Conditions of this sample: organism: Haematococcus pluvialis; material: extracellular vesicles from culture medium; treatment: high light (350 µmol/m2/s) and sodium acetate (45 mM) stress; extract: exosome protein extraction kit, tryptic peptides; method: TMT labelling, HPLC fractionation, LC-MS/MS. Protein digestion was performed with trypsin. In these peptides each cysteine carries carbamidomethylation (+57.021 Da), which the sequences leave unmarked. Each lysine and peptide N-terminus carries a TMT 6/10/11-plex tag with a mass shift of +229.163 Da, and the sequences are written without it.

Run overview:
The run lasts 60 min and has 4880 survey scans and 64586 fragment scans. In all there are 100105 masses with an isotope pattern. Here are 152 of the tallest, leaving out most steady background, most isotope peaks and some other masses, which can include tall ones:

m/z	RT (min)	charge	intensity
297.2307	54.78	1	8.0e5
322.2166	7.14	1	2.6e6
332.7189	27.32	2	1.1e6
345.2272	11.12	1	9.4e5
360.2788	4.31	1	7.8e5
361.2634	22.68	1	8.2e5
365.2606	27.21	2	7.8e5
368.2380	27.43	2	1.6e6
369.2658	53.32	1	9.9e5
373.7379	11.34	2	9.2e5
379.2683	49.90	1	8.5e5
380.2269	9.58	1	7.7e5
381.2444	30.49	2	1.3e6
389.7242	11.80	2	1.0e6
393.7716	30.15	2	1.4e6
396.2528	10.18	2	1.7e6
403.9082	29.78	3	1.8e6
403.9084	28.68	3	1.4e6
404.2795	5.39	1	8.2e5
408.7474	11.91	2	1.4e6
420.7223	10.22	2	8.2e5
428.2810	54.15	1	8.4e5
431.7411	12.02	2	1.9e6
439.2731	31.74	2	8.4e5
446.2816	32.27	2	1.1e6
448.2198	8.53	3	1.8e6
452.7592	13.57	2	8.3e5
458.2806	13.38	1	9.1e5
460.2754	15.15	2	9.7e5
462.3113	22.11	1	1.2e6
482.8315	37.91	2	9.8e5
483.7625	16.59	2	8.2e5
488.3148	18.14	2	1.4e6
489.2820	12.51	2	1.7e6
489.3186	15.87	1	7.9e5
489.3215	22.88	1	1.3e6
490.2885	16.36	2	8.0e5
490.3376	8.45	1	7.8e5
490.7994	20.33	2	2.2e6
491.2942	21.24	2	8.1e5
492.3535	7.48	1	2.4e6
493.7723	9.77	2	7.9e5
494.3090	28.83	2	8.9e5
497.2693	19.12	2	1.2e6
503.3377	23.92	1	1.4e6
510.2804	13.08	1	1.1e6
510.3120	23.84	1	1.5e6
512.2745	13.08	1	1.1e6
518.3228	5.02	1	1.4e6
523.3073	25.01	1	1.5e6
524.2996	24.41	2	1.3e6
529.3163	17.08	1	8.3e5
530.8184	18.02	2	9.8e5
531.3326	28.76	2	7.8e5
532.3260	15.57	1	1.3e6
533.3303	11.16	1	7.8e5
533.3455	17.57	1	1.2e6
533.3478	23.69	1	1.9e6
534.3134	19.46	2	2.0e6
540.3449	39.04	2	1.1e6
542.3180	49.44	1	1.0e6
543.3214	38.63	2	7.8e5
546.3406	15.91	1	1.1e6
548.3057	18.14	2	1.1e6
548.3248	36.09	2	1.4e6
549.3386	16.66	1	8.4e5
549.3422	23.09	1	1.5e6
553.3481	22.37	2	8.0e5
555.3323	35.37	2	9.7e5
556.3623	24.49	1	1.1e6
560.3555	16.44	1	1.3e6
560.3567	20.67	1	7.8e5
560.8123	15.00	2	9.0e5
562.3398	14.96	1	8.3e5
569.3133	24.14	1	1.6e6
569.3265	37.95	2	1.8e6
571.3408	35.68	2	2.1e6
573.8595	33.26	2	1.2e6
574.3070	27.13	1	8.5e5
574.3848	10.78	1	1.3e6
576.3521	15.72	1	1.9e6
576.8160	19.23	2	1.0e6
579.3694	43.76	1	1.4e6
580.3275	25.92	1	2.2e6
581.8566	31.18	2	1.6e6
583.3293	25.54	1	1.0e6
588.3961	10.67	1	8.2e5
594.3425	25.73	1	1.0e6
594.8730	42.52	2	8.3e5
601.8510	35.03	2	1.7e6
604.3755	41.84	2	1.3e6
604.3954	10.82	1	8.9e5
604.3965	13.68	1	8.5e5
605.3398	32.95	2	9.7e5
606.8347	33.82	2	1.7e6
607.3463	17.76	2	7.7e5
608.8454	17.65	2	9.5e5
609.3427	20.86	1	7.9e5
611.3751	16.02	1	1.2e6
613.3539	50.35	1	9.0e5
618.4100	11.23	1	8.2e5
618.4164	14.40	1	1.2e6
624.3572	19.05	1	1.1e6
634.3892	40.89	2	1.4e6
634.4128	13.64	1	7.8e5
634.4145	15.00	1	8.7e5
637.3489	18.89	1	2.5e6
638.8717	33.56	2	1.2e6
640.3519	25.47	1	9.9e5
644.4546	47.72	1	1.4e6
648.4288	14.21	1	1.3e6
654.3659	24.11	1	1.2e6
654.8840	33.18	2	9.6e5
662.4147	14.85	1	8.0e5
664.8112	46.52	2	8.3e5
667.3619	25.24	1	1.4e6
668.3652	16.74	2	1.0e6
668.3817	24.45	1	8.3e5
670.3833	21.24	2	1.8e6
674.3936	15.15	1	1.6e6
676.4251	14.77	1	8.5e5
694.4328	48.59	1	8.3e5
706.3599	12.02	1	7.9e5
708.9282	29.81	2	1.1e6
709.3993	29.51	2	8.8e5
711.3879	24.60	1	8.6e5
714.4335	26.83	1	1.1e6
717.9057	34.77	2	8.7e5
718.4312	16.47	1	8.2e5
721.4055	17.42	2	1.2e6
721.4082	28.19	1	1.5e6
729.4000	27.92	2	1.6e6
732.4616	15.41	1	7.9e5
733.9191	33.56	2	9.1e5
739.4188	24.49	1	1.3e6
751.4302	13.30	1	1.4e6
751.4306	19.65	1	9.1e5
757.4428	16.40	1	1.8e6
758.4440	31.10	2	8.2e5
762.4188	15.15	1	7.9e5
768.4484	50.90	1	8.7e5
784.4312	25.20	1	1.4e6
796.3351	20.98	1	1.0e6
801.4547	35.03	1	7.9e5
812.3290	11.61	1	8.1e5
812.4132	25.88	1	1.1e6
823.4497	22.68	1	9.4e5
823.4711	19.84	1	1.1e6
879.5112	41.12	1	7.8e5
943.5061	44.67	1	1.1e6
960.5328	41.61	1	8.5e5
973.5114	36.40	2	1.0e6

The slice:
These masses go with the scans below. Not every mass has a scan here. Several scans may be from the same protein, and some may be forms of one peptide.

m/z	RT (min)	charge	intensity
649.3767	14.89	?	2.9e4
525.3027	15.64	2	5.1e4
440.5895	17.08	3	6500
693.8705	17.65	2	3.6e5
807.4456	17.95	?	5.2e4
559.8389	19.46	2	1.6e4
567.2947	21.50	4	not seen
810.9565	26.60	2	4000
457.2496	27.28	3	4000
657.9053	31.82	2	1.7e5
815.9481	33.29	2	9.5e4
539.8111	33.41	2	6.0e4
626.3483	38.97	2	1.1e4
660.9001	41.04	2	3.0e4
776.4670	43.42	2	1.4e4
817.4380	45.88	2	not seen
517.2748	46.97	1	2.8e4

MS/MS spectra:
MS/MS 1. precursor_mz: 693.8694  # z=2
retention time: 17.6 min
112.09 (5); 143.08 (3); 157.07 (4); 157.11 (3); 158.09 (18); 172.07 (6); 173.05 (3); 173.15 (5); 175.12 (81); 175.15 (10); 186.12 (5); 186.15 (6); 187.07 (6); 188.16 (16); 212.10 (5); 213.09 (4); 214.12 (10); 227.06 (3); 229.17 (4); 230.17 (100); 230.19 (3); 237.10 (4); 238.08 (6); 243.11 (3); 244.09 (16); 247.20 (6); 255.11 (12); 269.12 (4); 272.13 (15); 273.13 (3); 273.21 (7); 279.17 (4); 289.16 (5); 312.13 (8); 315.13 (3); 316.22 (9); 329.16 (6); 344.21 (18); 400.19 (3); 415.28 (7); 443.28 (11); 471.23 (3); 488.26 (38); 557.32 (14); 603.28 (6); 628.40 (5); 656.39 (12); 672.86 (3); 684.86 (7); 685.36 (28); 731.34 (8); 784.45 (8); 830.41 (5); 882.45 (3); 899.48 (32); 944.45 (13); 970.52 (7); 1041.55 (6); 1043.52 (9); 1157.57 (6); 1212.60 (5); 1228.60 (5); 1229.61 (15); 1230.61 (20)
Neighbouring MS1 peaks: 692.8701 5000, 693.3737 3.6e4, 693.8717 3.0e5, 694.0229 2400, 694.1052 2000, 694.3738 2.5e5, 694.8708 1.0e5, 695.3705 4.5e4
Identified fragments: y_1 (175.12); y_2 (289.16); y_5 (488.26); y_6 (603.28); y_7 (731.34); y_8 (830.41); y_9 (944.45); y_10 (1043.52); b_1 (344.21); b_2 (443.28); b_3 (557.32); b_4 (656.39); b_5 (784.45); b_6 (899.48); b_7 (970.52); b_8 (1041.55); b_10 (1212.60); y_1-H2O (157.11); y_1-NH3 (158.09); y_2-NH3 (272.13); y_3-NH3 (329.16); y_4-NH3 (400.19); y_5-NH3 (471.23); b_6-NH3 (882.45); a_1 (316.22); a_2 (415.28); a_4 (628.40); parent-H2O²⁺ (684.86); parent-NH3²⁺ (685.36); int(AA) (143.08); int(GN) (172.07); int(VN-CO) (186.12); int(DA) (187.07); int(VN) (214.12); int(AGN) (243.11); int(QD) (244.09); int(QDA) (315.13); immonium R-NH3 (112.09); whole tag (230.17)
Peptide call: NVNVQDAAGNR 0.99
Source protein: DUF3707 domain-containing protein (HaLaN_25983, A0A6A0A408, Haematococcus lacustris)

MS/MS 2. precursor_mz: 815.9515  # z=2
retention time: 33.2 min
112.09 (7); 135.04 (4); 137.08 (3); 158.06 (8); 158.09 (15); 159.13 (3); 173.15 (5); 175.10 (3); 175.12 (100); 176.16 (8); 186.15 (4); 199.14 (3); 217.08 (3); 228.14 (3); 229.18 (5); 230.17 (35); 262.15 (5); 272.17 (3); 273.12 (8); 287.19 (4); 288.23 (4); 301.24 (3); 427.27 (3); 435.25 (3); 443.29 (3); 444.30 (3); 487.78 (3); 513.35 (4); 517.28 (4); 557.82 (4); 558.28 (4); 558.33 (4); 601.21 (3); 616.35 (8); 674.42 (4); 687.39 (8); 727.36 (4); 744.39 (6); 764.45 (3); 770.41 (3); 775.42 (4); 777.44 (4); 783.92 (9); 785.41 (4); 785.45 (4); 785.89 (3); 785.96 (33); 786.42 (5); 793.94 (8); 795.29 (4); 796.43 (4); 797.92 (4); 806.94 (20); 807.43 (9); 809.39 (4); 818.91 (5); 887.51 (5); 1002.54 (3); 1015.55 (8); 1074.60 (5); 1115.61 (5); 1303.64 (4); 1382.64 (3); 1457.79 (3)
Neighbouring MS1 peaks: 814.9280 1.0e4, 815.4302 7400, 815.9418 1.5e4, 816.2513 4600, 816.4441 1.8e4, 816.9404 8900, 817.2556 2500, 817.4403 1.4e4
Identified fragments: y_1 (175.12); y_7 (744.39); y_10 (1015.55); y_11²⁺ (557.82); b_1 (287.19); b_3 (517.28); b_4 (616.35); b_5 (687.39); b_7 (887.51); y_1-NH3 (158.09); y_2-NH3 (273.12); parent-H2O²⁺ (806.94); parent-NH3²⁺ (807.43); immonium R-NH3 (112.09); whole tag (230.17)
Peptide call: GETVATVNLAGVDR 0.90
Source protein: Ribosome production factor 2 homolog (HaLaN_15038, A0A699Z9I0, Haematococcus lacustris)

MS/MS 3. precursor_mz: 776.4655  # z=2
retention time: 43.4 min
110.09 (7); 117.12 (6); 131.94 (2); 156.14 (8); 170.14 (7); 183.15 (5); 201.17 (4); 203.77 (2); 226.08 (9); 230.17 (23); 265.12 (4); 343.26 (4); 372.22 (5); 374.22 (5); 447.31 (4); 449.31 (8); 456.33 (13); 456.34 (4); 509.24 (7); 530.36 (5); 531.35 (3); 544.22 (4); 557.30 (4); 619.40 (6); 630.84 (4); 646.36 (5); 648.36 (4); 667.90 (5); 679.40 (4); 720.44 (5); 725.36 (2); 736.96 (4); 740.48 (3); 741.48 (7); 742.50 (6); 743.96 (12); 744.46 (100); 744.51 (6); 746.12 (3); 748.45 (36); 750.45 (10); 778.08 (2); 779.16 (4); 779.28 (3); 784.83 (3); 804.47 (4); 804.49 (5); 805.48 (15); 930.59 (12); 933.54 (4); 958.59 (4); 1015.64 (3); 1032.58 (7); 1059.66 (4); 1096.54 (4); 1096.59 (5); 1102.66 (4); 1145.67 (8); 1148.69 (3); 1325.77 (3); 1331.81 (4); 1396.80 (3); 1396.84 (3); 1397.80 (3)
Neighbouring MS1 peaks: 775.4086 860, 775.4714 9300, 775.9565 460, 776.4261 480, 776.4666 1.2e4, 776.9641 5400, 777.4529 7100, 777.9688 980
Identified fragments: y_2 (447.31); y_5 (804.49); y_6 (933.54); y_7 (1096.59); b_1 (343.26); b_2 (456.34); b_3 (619.40); b_4 (748.45); b_6 (958.59); y_3-CH4SO (530.36); a_6 (930.59); whole tag (230.17)
Peptide call: LLYEPIM[Oxidation]AK 0.90
Source protein: Histone deacetylase (HaLaN_05822, A0A699YRX6, Haematococcus lacustris)

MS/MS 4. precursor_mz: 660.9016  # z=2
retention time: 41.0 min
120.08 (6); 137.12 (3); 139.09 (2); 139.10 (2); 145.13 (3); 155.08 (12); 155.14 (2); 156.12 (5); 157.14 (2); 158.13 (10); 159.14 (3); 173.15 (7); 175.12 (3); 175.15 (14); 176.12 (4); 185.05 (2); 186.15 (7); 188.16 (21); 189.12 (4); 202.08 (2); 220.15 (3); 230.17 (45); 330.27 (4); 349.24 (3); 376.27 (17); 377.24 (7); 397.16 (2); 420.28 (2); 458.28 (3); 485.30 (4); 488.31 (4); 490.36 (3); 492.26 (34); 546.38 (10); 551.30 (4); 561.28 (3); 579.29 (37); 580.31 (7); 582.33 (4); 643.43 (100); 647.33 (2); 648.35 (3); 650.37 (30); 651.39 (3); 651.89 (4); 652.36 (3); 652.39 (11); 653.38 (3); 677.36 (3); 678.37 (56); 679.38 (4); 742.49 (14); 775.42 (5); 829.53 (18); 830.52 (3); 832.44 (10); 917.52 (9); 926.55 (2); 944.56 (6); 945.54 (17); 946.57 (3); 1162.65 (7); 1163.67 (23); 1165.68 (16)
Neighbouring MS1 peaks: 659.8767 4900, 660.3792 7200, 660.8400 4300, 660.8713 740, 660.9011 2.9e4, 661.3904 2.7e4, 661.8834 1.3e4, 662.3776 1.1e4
Identified fragments: y_1 (376.27); y_3 (546.38); y_4 (643.43); y_5 (742.49); y_6 (829.53); y_7 (944.56); b_1 (377.24); b_2 (492.26); b_3 (579.29); b_4 (678.37); b_5 (775.42); b_6 (832.44); y_7-H2O (926.55); b_3-H2O (561.28); a_1 (349.24); a_3 (551.30); a_4 (650.37); parent-H2O²⁺ (651.89); parent-NH3²⁺ (652.39); int(PG) (155.08); immonium F (120.08); whole tag (230.17)
Peptide call: FDSVPGLK 0.99
Source protein: Ribosome production factor 2 homolog (HaLaN_15038, A0A699Z9I0, Haematococcus lacustris)

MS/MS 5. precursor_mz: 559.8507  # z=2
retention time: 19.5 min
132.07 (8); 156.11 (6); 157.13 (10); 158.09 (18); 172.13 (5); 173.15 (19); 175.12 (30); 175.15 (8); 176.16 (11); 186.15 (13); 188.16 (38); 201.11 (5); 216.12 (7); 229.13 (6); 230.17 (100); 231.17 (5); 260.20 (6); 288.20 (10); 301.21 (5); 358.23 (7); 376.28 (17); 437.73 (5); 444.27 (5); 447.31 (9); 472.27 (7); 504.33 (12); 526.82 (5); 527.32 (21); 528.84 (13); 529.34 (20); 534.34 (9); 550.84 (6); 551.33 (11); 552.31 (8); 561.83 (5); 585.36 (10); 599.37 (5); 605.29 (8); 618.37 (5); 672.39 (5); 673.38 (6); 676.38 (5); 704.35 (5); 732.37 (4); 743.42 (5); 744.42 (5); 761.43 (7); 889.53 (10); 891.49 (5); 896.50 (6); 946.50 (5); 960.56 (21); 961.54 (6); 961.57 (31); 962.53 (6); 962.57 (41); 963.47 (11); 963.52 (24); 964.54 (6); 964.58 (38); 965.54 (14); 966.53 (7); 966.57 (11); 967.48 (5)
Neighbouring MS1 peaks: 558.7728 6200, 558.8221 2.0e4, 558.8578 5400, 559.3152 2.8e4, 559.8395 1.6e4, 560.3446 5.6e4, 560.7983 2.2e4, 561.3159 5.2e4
Identified fragments: y_1 (376.28); y_2 (447.31); y_3 (534.34); b_2 (358.23); b_3 (472.27); b_4 (585.36); b_5 (672.39); b_6 (743.42); a_3 (444.27); parent-H2O²⁺ (550.84); parent-NH3²⁺ (551.33); whole tag (230.17)
Peptide call: GANLSAK 0.65
Source protein: Thylakoid lumenal 17.4 kDa protein, chloroplastic (HaLaN_15762, A0A699Z9P0, Haematococcus lacustris), if the peptide is right

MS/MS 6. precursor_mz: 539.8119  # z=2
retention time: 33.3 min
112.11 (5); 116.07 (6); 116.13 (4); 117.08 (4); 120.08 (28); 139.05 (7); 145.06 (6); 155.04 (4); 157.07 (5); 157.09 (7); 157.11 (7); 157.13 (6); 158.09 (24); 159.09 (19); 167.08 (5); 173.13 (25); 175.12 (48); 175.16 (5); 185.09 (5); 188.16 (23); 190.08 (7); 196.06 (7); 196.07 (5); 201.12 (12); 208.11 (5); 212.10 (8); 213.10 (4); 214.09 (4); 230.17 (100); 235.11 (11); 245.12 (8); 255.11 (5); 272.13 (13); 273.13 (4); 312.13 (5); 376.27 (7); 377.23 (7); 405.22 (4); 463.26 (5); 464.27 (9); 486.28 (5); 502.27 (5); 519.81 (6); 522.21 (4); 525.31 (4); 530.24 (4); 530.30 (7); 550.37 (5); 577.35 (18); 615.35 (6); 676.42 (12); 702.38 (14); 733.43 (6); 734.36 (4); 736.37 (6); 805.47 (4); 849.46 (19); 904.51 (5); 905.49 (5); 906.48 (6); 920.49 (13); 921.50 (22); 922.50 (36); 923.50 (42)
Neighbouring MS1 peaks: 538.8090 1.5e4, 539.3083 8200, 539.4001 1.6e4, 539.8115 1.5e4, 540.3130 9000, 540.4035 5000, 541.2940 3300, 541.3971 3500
Identified fragments: y_1 (175.12); y_5 (502.27); y_6 (615.35); y_7 (702.38); b_1 (377.23); b_2 (464.27); b_3 (577.35); b_4 (676.42); b_5 (733.43); b_7 (904.51); y_1-NH3 (158.09); y_2-NH3 (272.13); immonium F (120.08); whole tag (230.17)
Peptide call: FSIVGGNR 0.99
Source protein: REJ domain-containing protein (HaLaN_26293, A0A6A0A5W4, Haematococcus lacustris)

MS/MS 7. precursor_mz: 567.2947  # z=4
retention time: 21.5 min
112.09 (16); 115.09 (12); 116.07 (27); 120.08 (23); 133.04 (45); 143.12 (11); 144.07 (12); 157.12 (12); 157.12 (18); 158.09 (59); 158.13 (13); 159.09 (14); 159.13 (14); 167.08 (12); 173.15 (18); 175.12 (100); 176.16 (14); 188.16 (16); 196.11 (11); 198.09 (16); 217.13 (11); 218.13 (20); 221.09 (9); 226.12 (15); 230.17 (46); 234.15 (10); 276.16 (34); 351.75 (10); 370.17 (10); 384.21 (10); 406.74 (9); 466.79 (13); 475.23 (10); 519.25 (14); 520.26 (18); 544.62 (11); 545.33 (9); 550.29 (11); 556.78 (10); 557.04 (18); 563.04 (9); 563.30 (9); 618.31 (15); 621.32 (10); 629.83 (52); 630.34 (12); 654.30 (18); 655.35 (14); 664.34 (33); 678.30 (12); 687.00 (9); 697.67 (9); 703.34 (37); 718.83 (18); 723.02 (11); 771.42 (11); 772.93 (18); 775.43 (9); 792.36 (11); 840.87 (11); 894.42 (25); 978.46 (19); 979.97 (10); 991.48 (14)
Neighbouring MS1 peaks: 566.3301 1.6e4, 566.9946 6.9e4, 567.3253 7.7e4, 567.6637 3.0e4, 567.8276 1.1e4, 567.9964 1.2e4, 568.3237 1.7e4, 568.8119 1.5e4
Identified fragments: y_1 (175.12); y_2 (276.16); y_5 (519.25); y_6 (618.31); y_8 (894.42); y_9 (991.48); y_11²⁺ (654.30); y_12²⁺ (718.83); b_9³⁺ (550.29); b_12³⁺ (621.32); b_13³⁺ (664.34); y_1-NH3 (158.09); b_6-NH3²⁺ (629.83); parent-NH3⁴⁺ (563.04); immonium R-NH3 (112.09); immonium F (120.08); immonium C(cam) (133.04)
Peptide call: KNEECRPFEVGGETR 0.99
Source protein: Ribosome production factor 2 homolog (HaLaN_15038, A0A699Z9I0, Haematococcus lacustris)

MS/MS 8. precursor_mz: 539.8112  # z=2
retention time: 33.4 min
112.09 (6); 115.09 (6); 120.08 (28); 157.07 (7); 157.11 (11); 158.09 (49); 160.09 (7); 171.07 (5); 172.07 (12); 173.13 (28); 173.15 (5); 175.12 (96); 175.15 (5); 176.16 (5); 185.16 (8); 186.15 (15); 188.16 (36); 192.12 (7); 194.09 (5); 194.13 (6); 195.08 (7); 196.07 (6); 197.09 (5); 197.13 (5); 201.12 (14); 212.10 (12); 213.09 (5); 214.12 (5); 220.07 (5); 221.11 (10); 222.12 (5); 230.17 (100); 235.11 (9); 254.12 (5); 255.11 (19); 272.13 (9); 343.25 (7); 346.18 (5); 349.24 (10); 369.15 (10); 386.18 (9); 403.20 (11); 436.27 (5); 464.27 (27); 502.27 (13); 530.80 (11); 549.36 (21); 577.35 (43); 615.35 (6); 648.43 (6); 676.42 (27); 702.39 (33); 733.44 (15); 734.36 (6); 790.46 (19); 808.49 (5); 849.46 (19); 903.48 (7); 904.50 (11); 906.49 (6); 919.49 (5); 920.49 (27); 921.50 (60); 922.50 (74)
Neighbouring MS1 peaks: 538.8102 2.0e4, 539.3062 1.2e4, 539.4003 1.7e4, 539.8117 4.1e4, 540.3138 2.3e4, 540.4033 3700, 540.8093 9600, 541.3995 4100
Same precursor as scan 6 and at about the same time. Recurring here: scan 6's b_3, b_4, b_5, b_7, y_1, y_5, y_6 and y_7.
Identified fragments: y_1 (175.12); y_3 (346.18); y_4 (403.20); y_5 (502.27); y_6 (615.35); y_7 (702.39); b_2 (464.27); b_3 (577.35); b_4 (676.42); b_5 (733.44); b_6 (790.46); b_7 (904.50); y_1-H2O (157.11); y_1-NH3 (158.09); y_2-NH3 (272.13); y_4-NH3 (386.18); a_1 (349.24); a_2 (436.27); a_3 (549.36); a_4 (648.43); parent-H2O²⁺ (530.80); int(GN) (172.07); int(SI-CO) (173.13); int(SI) (201.12); immonium R-NH3 (112.09); immonium F (120.08); whole tag (230.17)
Peptide call: FSIVGGNR 0.99
Source protein: REJ domain-containing protein (HaLaN_26293, A0A6A0A5W4, Haematococcus lacustris)

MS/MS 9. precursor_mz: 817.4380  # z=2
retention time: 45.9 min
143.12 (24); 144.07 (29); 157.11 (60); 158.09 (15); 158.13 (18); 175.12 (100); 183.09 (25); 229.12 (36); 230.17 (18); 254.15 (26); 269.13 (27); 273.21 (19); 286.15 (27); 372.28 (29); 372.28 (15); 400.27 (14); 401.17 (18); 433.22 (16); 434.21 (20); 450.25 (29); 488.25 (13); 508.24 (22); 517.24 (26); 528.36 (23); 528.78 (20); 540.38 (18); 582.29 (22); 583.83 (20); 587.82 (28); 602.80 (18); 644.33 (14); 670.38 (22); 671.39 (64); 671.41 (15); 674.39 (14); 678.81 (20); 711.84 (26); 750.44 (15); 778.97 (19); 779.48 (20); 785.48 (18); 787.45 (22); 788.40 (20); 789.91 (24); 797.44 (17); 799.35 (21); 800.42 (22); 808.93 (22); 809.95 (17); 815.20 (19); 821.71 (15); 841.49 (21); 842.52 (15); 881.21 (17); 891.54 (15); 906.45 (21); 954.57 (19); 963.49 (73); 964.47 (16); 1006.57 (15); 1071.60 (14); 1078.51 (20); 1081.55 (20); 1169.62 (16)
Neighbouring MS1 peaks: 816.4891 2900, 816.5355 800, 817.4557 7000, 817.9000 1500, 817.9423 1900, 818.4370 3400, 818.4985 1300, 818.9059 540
Identified fragments: y_1 (175.12); y_3 (450.25); y_8 (963.49); y_9 (1078.51); b_2 (400.27); b_5 (671.39); b_7 (841.49); b_8 (954.57); y_1-H2O (157.11); y_1-NH3 (158.09); y_2-NH3 (286.15); y_3-NH3 (433.22); a_1 (273.21); a_2 (372.28); parent-NH3²⁺ (808.93); whole tag (230.17)
Peptide call: AVGVDLGLDDFQR 0.99
Source protein: dihydroxy-acid dehydratase (HaLaN_10901, A0A699YWZ4, Haematococcus lacustris)

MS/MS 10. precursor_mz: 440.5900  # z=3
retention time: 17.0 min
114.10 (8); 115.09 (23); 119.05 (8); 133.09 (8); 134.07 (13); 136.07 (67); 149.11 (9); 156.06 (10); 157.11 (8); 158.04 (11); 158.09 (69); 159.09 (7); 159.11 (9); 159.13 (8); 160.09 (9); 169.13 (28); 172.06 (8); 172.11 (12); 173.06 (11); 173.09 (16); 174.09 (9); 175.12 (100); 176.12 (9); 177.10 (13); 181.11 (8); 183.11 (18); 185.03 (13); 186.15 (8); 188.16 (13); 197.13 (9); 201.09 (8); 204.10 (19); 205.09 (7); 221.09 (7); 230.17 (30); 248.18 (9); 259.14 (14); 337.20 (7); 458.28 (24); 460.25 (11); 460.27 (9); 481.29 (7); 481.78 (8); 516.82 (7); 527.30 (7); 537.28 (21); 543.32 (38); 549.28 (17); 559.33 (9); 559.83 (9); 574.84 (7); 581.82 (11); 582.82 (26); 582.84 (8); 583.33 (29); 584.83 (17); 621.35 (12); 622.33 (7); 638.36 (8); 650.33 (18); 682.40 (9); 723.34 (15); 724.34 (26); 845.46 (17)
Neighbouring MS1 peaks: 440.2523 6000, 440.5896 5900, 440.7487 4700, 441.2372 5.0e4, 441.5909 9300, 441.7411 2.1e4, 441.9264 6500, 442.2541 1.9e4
Identified fragments: y_1 (175.12); y_5 (543.32); y_8²⁺ (481.29); b_2 (458.28); b_3 (621.35); y_1-H2O (157.11); y_1-NH3 (158.09); y_2-NH3 (259.14); y_6-NH3 (682.40); y_7-NH3 (845.46); immonium Y (136.07); whole tag (230.17)
Peptide call: EVYRPVATR 0.98
Source protein: Flagellar outer dynein arm heavy chain beta (HaLaN_06868, A0A699YP87, Haematococcus lacustris)

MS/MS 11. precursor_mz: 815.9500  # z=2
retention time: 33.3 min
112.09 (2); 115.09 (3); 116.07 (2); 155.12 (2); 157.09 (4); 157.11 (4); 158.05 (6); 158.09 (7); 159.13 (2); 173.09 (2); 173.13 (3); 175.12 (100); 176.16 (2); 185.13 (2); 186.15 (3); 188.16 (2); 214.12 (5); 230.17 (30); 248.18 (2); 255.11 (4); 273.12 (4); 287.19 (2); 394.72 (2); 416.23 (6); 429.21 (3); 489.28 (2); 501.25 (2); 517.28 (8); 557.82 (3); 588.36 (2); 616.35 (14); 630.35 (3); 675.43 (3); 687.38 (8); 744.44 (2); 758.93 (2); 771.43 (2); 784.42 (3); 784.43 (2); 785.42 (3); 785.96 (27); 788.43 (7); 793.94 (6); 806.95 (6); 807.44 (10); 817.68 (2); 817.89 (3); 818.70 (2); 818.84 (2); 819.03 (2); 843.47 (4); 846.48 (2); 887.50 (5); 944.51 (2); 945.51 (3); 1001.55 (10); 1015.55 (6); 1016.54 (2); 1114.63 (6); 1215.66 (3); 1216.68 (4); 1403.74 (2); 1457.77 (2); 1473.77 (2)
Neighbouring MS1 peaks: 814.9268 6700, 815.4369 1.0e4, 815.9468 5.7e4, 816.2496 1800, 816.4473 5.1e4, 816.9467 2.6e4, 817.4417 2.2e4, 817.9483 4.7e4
The same precursor as scan 2 and at about the same time. Recurring here: that scan's b_1, b_3, b_4, b_5, b_7, y_1, y_10 and y_11²⁺.
Identified fragments: y_1 (175.12); y_6 (630.35); y_8 (843.47); y_9 (944.51); y_10 (1015.55); y_11²⁺ (557.82); y_12 (1215.66); b_1 (287.19); b_2 (416.23); b_3 (517.28); b_4 (616.35); b_5 (687.38); b_6 (788.43); b_7 (887.50); b_8 (1001.55); b_9 (1114.63); y_1-H2O (157.11); y_1-NH3 (158.09); y_2-NH3 (273.12); y_4-NH3 (429.21); a_3 (489.28); parent-H2O²⁺ (806.95); parent-NH3²⁺ (807.44); int(AT) (173.09); int(LA) (185.13); int(VN) (214.12); immonium R-NH3 (112.09); whole tag (230.17); y_12 13C (1216.68)
Peptide call: GETVATVNLAGVDR 0.99
Source protein: Ribosome production factor 2 homolog (HaLaN_15038, A0A699Z9I0, Haematococcus lacustris)

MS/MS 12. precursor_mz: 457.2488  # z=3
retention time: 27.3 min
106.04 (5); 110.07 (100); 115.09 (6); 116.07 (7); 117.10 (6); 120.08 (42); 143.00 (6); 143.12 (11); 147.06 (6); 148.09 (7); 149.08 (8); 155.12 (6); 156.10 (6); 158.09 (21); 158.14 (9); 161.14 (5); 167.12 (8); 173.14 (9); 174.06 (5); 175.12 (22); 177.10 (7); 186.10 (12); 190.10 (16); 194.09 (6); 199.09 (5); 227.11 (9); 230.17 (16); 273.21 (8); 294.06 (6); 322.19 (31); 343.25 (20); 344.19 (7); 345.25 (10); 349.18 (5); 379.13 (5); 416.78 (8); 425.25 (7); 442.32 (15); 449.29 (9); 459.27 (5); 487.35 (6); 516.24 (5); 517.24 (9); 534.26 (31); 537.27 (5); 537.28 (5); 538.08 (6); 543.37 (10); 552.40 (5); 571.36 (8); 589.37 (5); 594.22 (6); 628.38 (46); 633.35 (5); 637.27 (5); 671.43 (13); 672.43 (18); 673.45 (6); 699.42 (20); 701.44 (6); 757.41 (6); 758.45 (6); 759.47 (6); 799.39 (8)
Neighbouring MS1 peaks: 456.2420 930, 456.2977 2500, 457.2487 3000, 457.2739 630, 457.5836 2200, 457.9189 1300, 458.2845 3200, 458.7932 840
Identified fragments: y_1 (175.12); y_2 (322.19); y_4 (534.26); y_7 (799.39); b_1 (343.25); b_2 (442.32); b_3 (571.36); b_4 (628.38); b_5 (699.42); y_1-NH3 (158.09); y_4-NH3 (517.24); a_3 (543.37); a_5 (671.43); immonium H (110.07); immonium F (120.08)
Peptide call: LVEGAHPDFR 0.99
Source protein: Flagellar outer dynein arm heavy chain beta (HaLaN_06868, A0A699YP87, Haematococcus lacustris)

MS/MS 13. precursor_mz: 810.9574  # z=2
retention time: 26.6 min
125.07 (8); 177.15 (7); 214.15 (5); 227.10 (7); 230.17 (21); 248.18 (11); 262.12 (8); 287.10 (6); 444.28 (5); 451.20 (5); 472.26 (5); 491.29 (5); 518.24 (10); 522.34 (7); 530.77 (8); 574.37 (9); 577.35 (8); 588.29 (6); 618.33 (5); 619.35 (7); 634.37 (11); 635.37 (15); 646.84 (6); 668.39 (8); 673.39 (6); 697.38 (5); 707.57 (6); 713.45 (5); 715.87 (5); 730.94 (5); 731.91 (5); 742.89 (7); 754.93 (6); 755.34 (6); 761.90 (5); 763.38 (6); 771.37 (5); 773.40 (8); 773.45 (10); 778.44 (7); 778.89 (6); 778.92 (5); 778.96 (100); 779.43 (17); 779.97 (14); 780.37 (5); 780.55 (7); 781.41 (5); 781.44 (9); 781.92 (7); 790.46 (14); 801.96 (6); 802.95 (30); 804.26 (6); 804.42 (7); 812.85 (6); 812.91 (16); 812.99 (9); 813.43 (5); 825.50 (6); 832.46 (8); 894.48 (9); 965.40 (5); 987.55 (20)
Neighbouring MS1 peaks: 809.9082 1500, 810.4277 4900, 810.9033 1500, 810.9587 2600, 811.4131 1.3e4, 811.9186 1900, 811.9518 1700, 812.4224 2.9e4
Identified fragments: y_4 (577.35); y_5 (634.37); y_7 (790.46); b_3 (472.26); b_8 (987.55); b_6-H2O (813.43); a_3 (444.28); parent-CH4SO²⁺ (778.96); parent-H2O²⁺ (801.96); whole tag (230.17)
Peptide call: GNAM[Oxidation]LVGVGGSGK 0.90
Source protein: Flagellar outer dynein arm heavy chain beta (HaLaN_06868, A0A699YP87, Haematococcus lacustris)

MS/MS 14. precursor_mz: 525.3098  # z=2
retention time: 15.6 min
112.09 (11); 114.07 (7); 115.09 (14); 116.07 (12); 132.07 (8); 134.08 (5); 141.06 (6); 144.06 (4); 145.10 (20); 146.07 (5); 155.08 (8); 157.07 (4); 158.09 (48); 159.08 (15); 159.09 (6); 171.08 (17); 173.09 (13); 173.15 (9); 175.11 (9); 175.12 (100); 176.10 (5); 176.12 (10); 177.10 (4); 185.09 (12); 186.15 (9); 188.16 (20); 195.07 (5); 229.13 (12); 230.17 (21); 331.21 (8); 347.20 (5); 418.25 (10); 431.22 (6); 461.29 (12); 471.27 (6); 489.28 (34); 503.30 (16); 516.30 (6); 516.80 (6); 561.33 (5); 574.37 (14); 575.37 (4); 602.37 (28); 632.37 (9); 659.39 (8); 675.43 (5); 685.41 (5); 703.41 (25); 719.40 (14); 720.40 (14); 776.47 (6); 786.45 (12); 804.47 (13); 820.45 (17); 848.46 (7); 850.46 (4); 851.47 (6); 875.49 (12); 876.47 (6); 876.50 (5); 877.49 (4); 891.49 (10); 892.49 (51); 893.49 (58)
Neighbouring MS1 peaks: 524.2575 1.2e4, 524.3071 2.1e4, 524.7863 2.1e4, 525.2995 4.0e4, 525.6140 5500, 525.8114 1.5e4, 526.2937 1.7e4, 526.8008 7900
Identified fragments: y_1 (175.12); y_3 (347.20); y_5 (561.33); y_6 (632.37); y_7 (719.40); b_1 (331.21); b_2 (418.25); b_3 (489.28); b_4 (602.37); b_5 (703.41); b_6 (804.47); y_1-NH3 (158.09); y_2-NH3 (229.13); y_4-NH3 (431.22); b_3-H2O (471.27); b_5-H2O (685.41); b_6-H2O (786.45); a_3 (461.29); a_4 (574.37); a_5 (675.43); a_6 (776.47); parent-H2O²⁺ (516.30); int(SA-H2O) (141.06); int(TA-CO) (145.10); int(TA-H2O) (155.08); int(SA) (159.08); int(TA) (173.09); immonium R-NH3 (112.09); whole tag (230.17); y_1 13C (176.12); parent-H2O²⁺ 13C (516.80)
Peptide call: TSAITTAR 0.99
Source protein: REJ domain-containing protein (HaLaN_26293, A0A6A0A5W4, Haematococcus lacustris)

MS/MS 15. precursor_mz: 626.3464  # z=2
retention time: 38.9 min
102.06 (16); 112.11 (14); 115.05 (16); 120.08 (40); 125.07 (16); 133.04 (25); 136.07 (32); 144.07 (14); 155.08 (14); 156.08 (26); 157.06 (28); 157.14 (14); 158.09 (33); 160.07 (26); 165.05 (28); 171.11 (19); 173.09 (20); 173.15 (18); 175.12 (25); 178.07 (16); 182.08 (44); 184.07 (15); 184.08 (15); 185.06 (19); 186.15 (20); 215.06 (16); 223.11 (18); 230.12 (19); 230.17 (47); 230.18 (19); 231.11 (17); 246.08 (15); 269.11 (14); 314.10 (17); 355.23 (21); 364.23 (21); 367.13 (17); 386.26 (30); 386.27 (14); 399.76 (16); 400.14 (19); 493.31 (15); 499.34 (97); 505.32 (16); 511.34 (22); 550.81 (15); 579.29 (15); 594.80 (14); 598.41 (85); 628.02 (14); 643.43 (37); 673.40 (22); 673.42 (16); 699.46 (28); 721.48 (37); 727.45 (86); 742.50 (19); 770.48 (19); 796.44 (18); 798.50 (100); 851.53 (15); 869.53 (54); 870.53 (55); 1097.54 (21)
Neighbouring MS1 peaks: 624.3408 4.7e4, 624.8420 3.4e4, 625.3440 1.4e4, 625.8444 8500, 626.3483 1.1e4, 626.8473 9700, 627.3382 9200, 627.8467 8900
Identified fragments: y_1 (182.08); y_2 (269.11); b_2 (386.26); b_3 (499.34); b_4 (598.41); b_5 (727.45); b_6 (798.50); b_7 (869.53); b_7-H2O (851.53); a_5 (699.46); immonium E (102.06); immonium Y (136.07); whole tag (230.17); b_7 13C (870.53)
Peptide call: GVIVEAANSY 0.90
Source protein: Uncharacterized protein (HaLaN_15156, A0A699ZQZ7, Haematococcus lacustris)

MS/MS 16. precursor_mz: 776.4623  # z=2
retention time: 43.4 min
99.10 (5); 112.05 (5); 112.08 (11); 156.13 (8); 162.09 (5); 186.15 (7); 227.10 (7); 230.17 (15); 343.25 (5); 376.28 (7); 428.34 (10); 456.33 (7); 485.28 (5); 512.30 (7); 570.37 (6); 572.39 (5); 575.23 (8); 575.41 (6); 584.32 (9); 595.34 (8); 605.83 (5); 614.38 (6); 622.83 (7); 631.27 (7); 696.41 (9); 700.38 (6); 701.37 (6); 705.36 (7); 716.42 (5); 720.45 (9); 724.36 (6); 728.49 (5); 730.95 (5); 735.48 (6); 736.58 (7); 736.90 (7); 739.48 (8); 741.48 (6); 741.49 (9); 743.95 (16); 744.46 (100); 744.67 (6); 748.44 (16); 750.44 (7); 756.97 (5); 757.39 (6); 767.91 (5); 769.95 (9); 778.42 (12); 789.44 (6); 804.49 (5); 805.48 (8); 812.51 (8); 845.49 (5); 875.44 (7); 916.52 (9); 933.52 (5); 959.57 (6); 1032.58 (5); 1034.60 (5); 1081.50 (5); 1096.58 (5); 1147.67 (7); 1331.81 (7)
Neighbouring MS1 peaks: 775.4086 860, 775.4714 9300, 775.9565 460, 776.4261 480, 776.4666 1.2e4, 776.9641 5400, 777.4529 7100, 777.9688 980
Same precursor as scan 3 and at about the same time. Shared peaks include scan 3's b_1, b_4, y_5, y_6 and y_7.
Identified fragments: y_1 (376.28); y_5 (804.49); y_6 (933.52); y_7 (1096.58); b_1 (343.25); b_2 (456.33); b_4 (748.44); b_5 (845.49); a_2 (428.34); parent-CH4SO²⁺ (744.46); whole tag (230.17)
Peptide call: LLYEPIM[Oxidation]AK 0.90
Source protein: Histone deacetylase (HaLaN_05822, A0A699YRX6, Haematococcus lacustris)

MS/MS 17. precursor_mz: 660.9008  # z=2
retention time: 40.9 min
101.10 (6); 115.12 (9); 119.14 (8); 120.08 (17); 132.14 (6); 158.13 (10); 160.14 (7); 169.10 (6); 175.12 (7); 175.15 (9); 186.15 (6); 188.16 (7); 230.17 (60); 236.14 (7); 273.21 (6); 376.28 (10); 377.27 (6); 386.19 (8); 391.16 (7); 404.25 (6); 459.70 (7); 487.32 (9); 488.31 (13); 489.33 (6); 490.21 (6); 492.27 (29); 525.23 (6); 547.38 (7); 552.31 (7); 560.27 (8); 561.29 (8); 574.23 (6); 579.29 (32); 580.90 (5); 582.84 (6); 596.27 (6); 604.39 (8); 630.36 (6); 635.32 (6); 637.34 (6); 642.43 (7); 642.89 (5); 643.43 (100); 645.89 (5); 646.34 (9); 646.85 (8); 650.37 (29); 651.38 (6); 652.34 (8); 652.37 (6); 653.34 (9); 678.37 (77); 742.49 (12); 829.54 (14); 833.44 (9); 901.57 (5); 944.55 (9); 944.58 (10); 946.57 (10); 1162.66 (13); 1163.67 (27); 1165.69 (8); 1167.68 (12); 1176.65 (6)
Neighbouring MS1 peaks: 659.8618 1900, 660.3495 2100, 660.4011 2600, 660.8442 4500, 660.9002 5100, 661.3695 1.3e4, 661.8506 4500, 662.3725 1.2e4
Same precursor as scan 4 and at about the same time. The peaks in common include that scan's b_2, b_3, b_4, y_1, y_4, y_5, y_6 and y_7.
Identified fragments: y_1 (376.28); y_4 (643.43); y_5 (742.49); y_6 (829.54); y_7 (944.55); b_2 (492.27); b_3 (579.29); b_4 (678.37); b_3-H2O (561.29); a_4 (650.37); immonium F (120.08); whole tag (230.17)
Peptide call: FDSVPGLK 0.95
Source protein: Ribosome production factor 2 homolog (HaLaN_15038, A0A699Z9I0, Haematococcus lacustris)

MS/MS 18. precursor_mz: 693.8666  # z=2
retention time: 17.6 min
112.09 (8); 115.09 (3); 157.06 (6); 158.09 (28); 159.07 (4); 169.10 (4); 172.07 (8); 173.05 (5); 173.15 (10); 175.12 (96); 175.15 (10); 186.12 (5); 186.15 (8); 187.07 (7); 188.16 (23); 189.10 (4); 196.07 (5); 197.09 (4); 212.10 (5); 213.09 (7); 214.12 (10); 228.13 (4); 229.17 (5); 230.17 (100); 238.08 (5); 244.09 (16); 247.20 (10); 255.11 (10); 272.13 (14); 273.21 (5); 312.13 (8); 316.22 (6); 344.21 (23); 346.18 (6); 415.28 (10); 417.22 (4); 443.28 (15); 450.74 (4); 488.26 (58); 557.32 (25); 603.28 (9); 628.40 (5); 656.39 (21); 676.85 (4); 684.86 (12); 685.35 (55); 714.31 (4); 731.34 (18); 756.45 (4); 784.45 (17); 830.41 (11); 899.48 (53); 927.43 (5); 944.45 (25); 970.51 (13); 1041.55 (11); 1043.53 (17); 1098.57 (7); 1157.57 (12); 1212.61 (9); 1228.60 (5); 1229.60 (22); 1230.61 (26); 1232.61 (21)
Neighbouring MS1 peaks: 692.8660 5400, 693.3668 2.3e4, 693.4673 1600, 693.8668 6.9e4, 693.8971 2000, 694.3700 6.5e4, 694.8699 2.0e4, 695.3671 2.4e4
The same precursor as scan 1 and at about the same time. Shared peaks include scan 1's b_10, y_1, y_5, y_6, y_7, y_8, y_9 and y_10.
Identified fragments: y_1 (175.12); y_3 (346.18); y_4 (417.22); y_5 (488.26); y_6 (603.28); y_7 (731.34); y_8 (830.41); y_9 (944.45); y_10 (1043.53); b_1 (344.21); b_2 (443.28); b_3 (557.32); b_4 (656.39); b_5 (784.45); b_6 (899.48); b_7 (970.51); b_8 (1041.55); b_9 (1098.57); b_10 (1212.61); y_1-NH3 (158.09); y_2-NH3 (272.13); y_7-NH3 (714.31); y_9-NH3 (927.43); a_1 (316.22); a_2 (415.28); a_4 (628.40); a_5 (756.45); parent-H2O²⁺ (684.86); parent-NH3²⁺ (685.35); int(GN) (172.07); int(VN-CO) (186.12); int(DA) (187.07); int(VN) (214.12); int(VQ) (228.13); int(QD) (244.09); immonium R-NH3 (112.09); whole tag (230.17)
Peptide call: NVNVQDAAGNR 0.99
Source protein: DUF3707 domain-containing protein (HaLaN_25983, A0A6A0A408, Haematococcus lacustris)

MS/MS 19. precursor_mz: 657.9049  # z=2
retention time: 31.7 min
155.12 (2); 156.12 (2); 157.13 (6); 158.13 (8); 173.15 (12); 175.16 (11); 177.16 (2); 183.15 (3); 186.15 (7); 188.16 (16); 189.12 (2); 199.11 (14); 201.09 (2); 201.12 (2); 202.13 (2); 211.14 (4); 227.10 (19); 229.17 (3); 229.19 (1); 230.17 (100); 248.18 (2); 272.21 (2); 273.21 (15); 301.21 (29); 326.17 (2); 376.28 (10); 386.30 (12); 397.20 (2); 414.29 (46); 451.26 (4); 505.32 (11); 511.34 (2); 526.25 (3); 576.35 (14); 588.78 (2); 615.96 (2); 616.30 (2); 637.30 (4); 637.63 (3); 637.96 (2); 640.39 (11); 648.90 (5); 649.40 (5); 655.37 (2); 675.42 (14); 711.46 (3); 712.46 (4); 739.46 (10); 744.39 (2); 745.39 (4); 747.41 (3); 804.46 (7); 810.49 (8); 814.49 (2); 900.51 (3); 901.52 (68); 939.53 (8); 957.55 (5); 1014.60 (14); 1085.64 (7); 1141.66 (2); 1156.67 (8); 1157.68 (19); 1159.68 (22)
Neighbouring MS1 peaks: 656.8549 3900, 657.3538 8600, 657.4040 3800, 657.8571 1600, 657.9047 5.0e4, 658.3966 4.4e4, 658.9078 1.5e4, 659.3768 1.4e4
Identified fragments: y_1 (376.28); y_2 (505.32); y_3 (576.35); y_4 (675.42); y_5 (804.46); y_6 (901.52); y_6²⁺ (451.26); y_7 (1014.60); b_1 (301.21); b_2 (414.29); b_3 (511.34); b_4 (640.39); b_5 (739.46); b_6 (810.49); b_7 (939.53); a_1 (273.21); a_2 (386.30); a_5 (711.46); parent-H2O²⁺ (648.90); int(LP-CO) (183.15); int(PE-CO) (199.11); int(AE) (201.09); int(LP) (211.14); int(PE) (227.10); int(PEV) (326.17); int(PEVA) (397.20); int(PEVAE) (526.25); whole tag (230.17); parent-H2O²⁺ 13C (649.40)
Peptide call: ALPEVAEK 0.99
Source protein: Uncharacterized protein (HaLaN_15156, A0A699ZQZ7, Haematococcus lacustris)

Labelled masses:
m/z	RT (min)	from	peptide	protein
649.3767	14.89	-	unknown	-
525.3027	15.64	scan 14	TSAITTAR	REJ domain-containing protein (A0A6A0A5W4)
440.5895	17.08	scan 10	EVYRPVATR	Flagellar outer dynein arm heavy chain beta (A0A699YP87)
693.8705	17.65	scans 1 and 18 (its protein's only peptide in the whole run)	NVNVQDAAGNR	DUF3707 domain-containing protein (A0A6A0A408) (rests on one peptide)
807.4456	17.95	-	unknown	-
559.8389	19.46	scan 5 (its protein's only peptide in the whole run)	GANLSAK (uncertain)	Thylakoid lumenal 17.4 kDa protein, chloroplastic (A0A699Z9P0), if the peptide is right (rests on one peptide)
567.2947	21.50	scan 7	KNEECRPFEVGGETR	Ribosome production factor 2 homolog (A0A699Z9I0)
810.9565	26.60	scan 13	GNAM[Oxidation]LVGVGGSGK	Flagellar outer dynein arm heavy chain beta (A0A699YP87)
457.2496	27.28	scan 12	LVEGAHPDFR	Flagellar outer dynein arm heavy chain beta (A0A699YP87)
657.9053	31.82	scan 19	ALPEVAEK	Uncharacterized protein (A0A699ZQZ7)
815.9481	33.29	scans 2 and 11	GETVATVNLAGVDR	Ribosome production factor 2 homolog (A0A699Z9I0)
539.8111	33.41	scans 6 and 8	FSIVGGNR	REJ domain-containing protein (A0A6A0A5W4)
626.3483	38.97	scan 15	GVIVEAANSY	Uncharacterized protein (A0A699ZQZ7)
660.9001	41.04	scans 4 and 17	FDSVPGLK	Ribosome production factor 2 homolog (A0A699Z9I0)
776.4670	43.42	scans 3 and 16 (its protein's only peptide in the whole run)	LLYEPIM[Oxidation]AK	Histone deacetylase (A0A699YRX6) (rests on one peptide)
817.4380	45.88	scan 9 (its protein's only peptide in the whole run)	AVGVDLGLDDFQR	dihydroxy-acid dehydratase (A0A699YWZ4) (rests on one peptide)
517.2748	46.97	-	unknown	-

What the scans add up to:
- Scans 2, 4, 7, 11 and 17: 3 peptides of Ribosome production factor 2 homolog (HaLaN_15038, A0A699Z9I0, Haematococcus lacustris). These scans cover residues 41-55, 130-137 and 149-162 of its 219 residues.
- Scans 6, 8 and 14: 2 peptides of REJ domain-containing protein (HaLaN_26293, A0A6A0A5W4, Haematococcus lacustris). These scans cover residues 910-917 and 1439-1446 of its 1593 residues.
- Scans 10, 12 and 13: 3 peptides of Flagellar outer dynein arm heavy chain beta (HaLaN_06868, A0A699YP87, Haematococcus lacustris). These scans cover residues 1290-1302, 2114-2122 and 2436-2445 of its 2951 residues.
- Scans 15 and 19: 2 peptides of Uncharacterized protein (HaLaN_15156, A0A699ZQZ7, Haematococcus lacustris). These scans cover residues 151-158 and 188-197 of its 447 residues.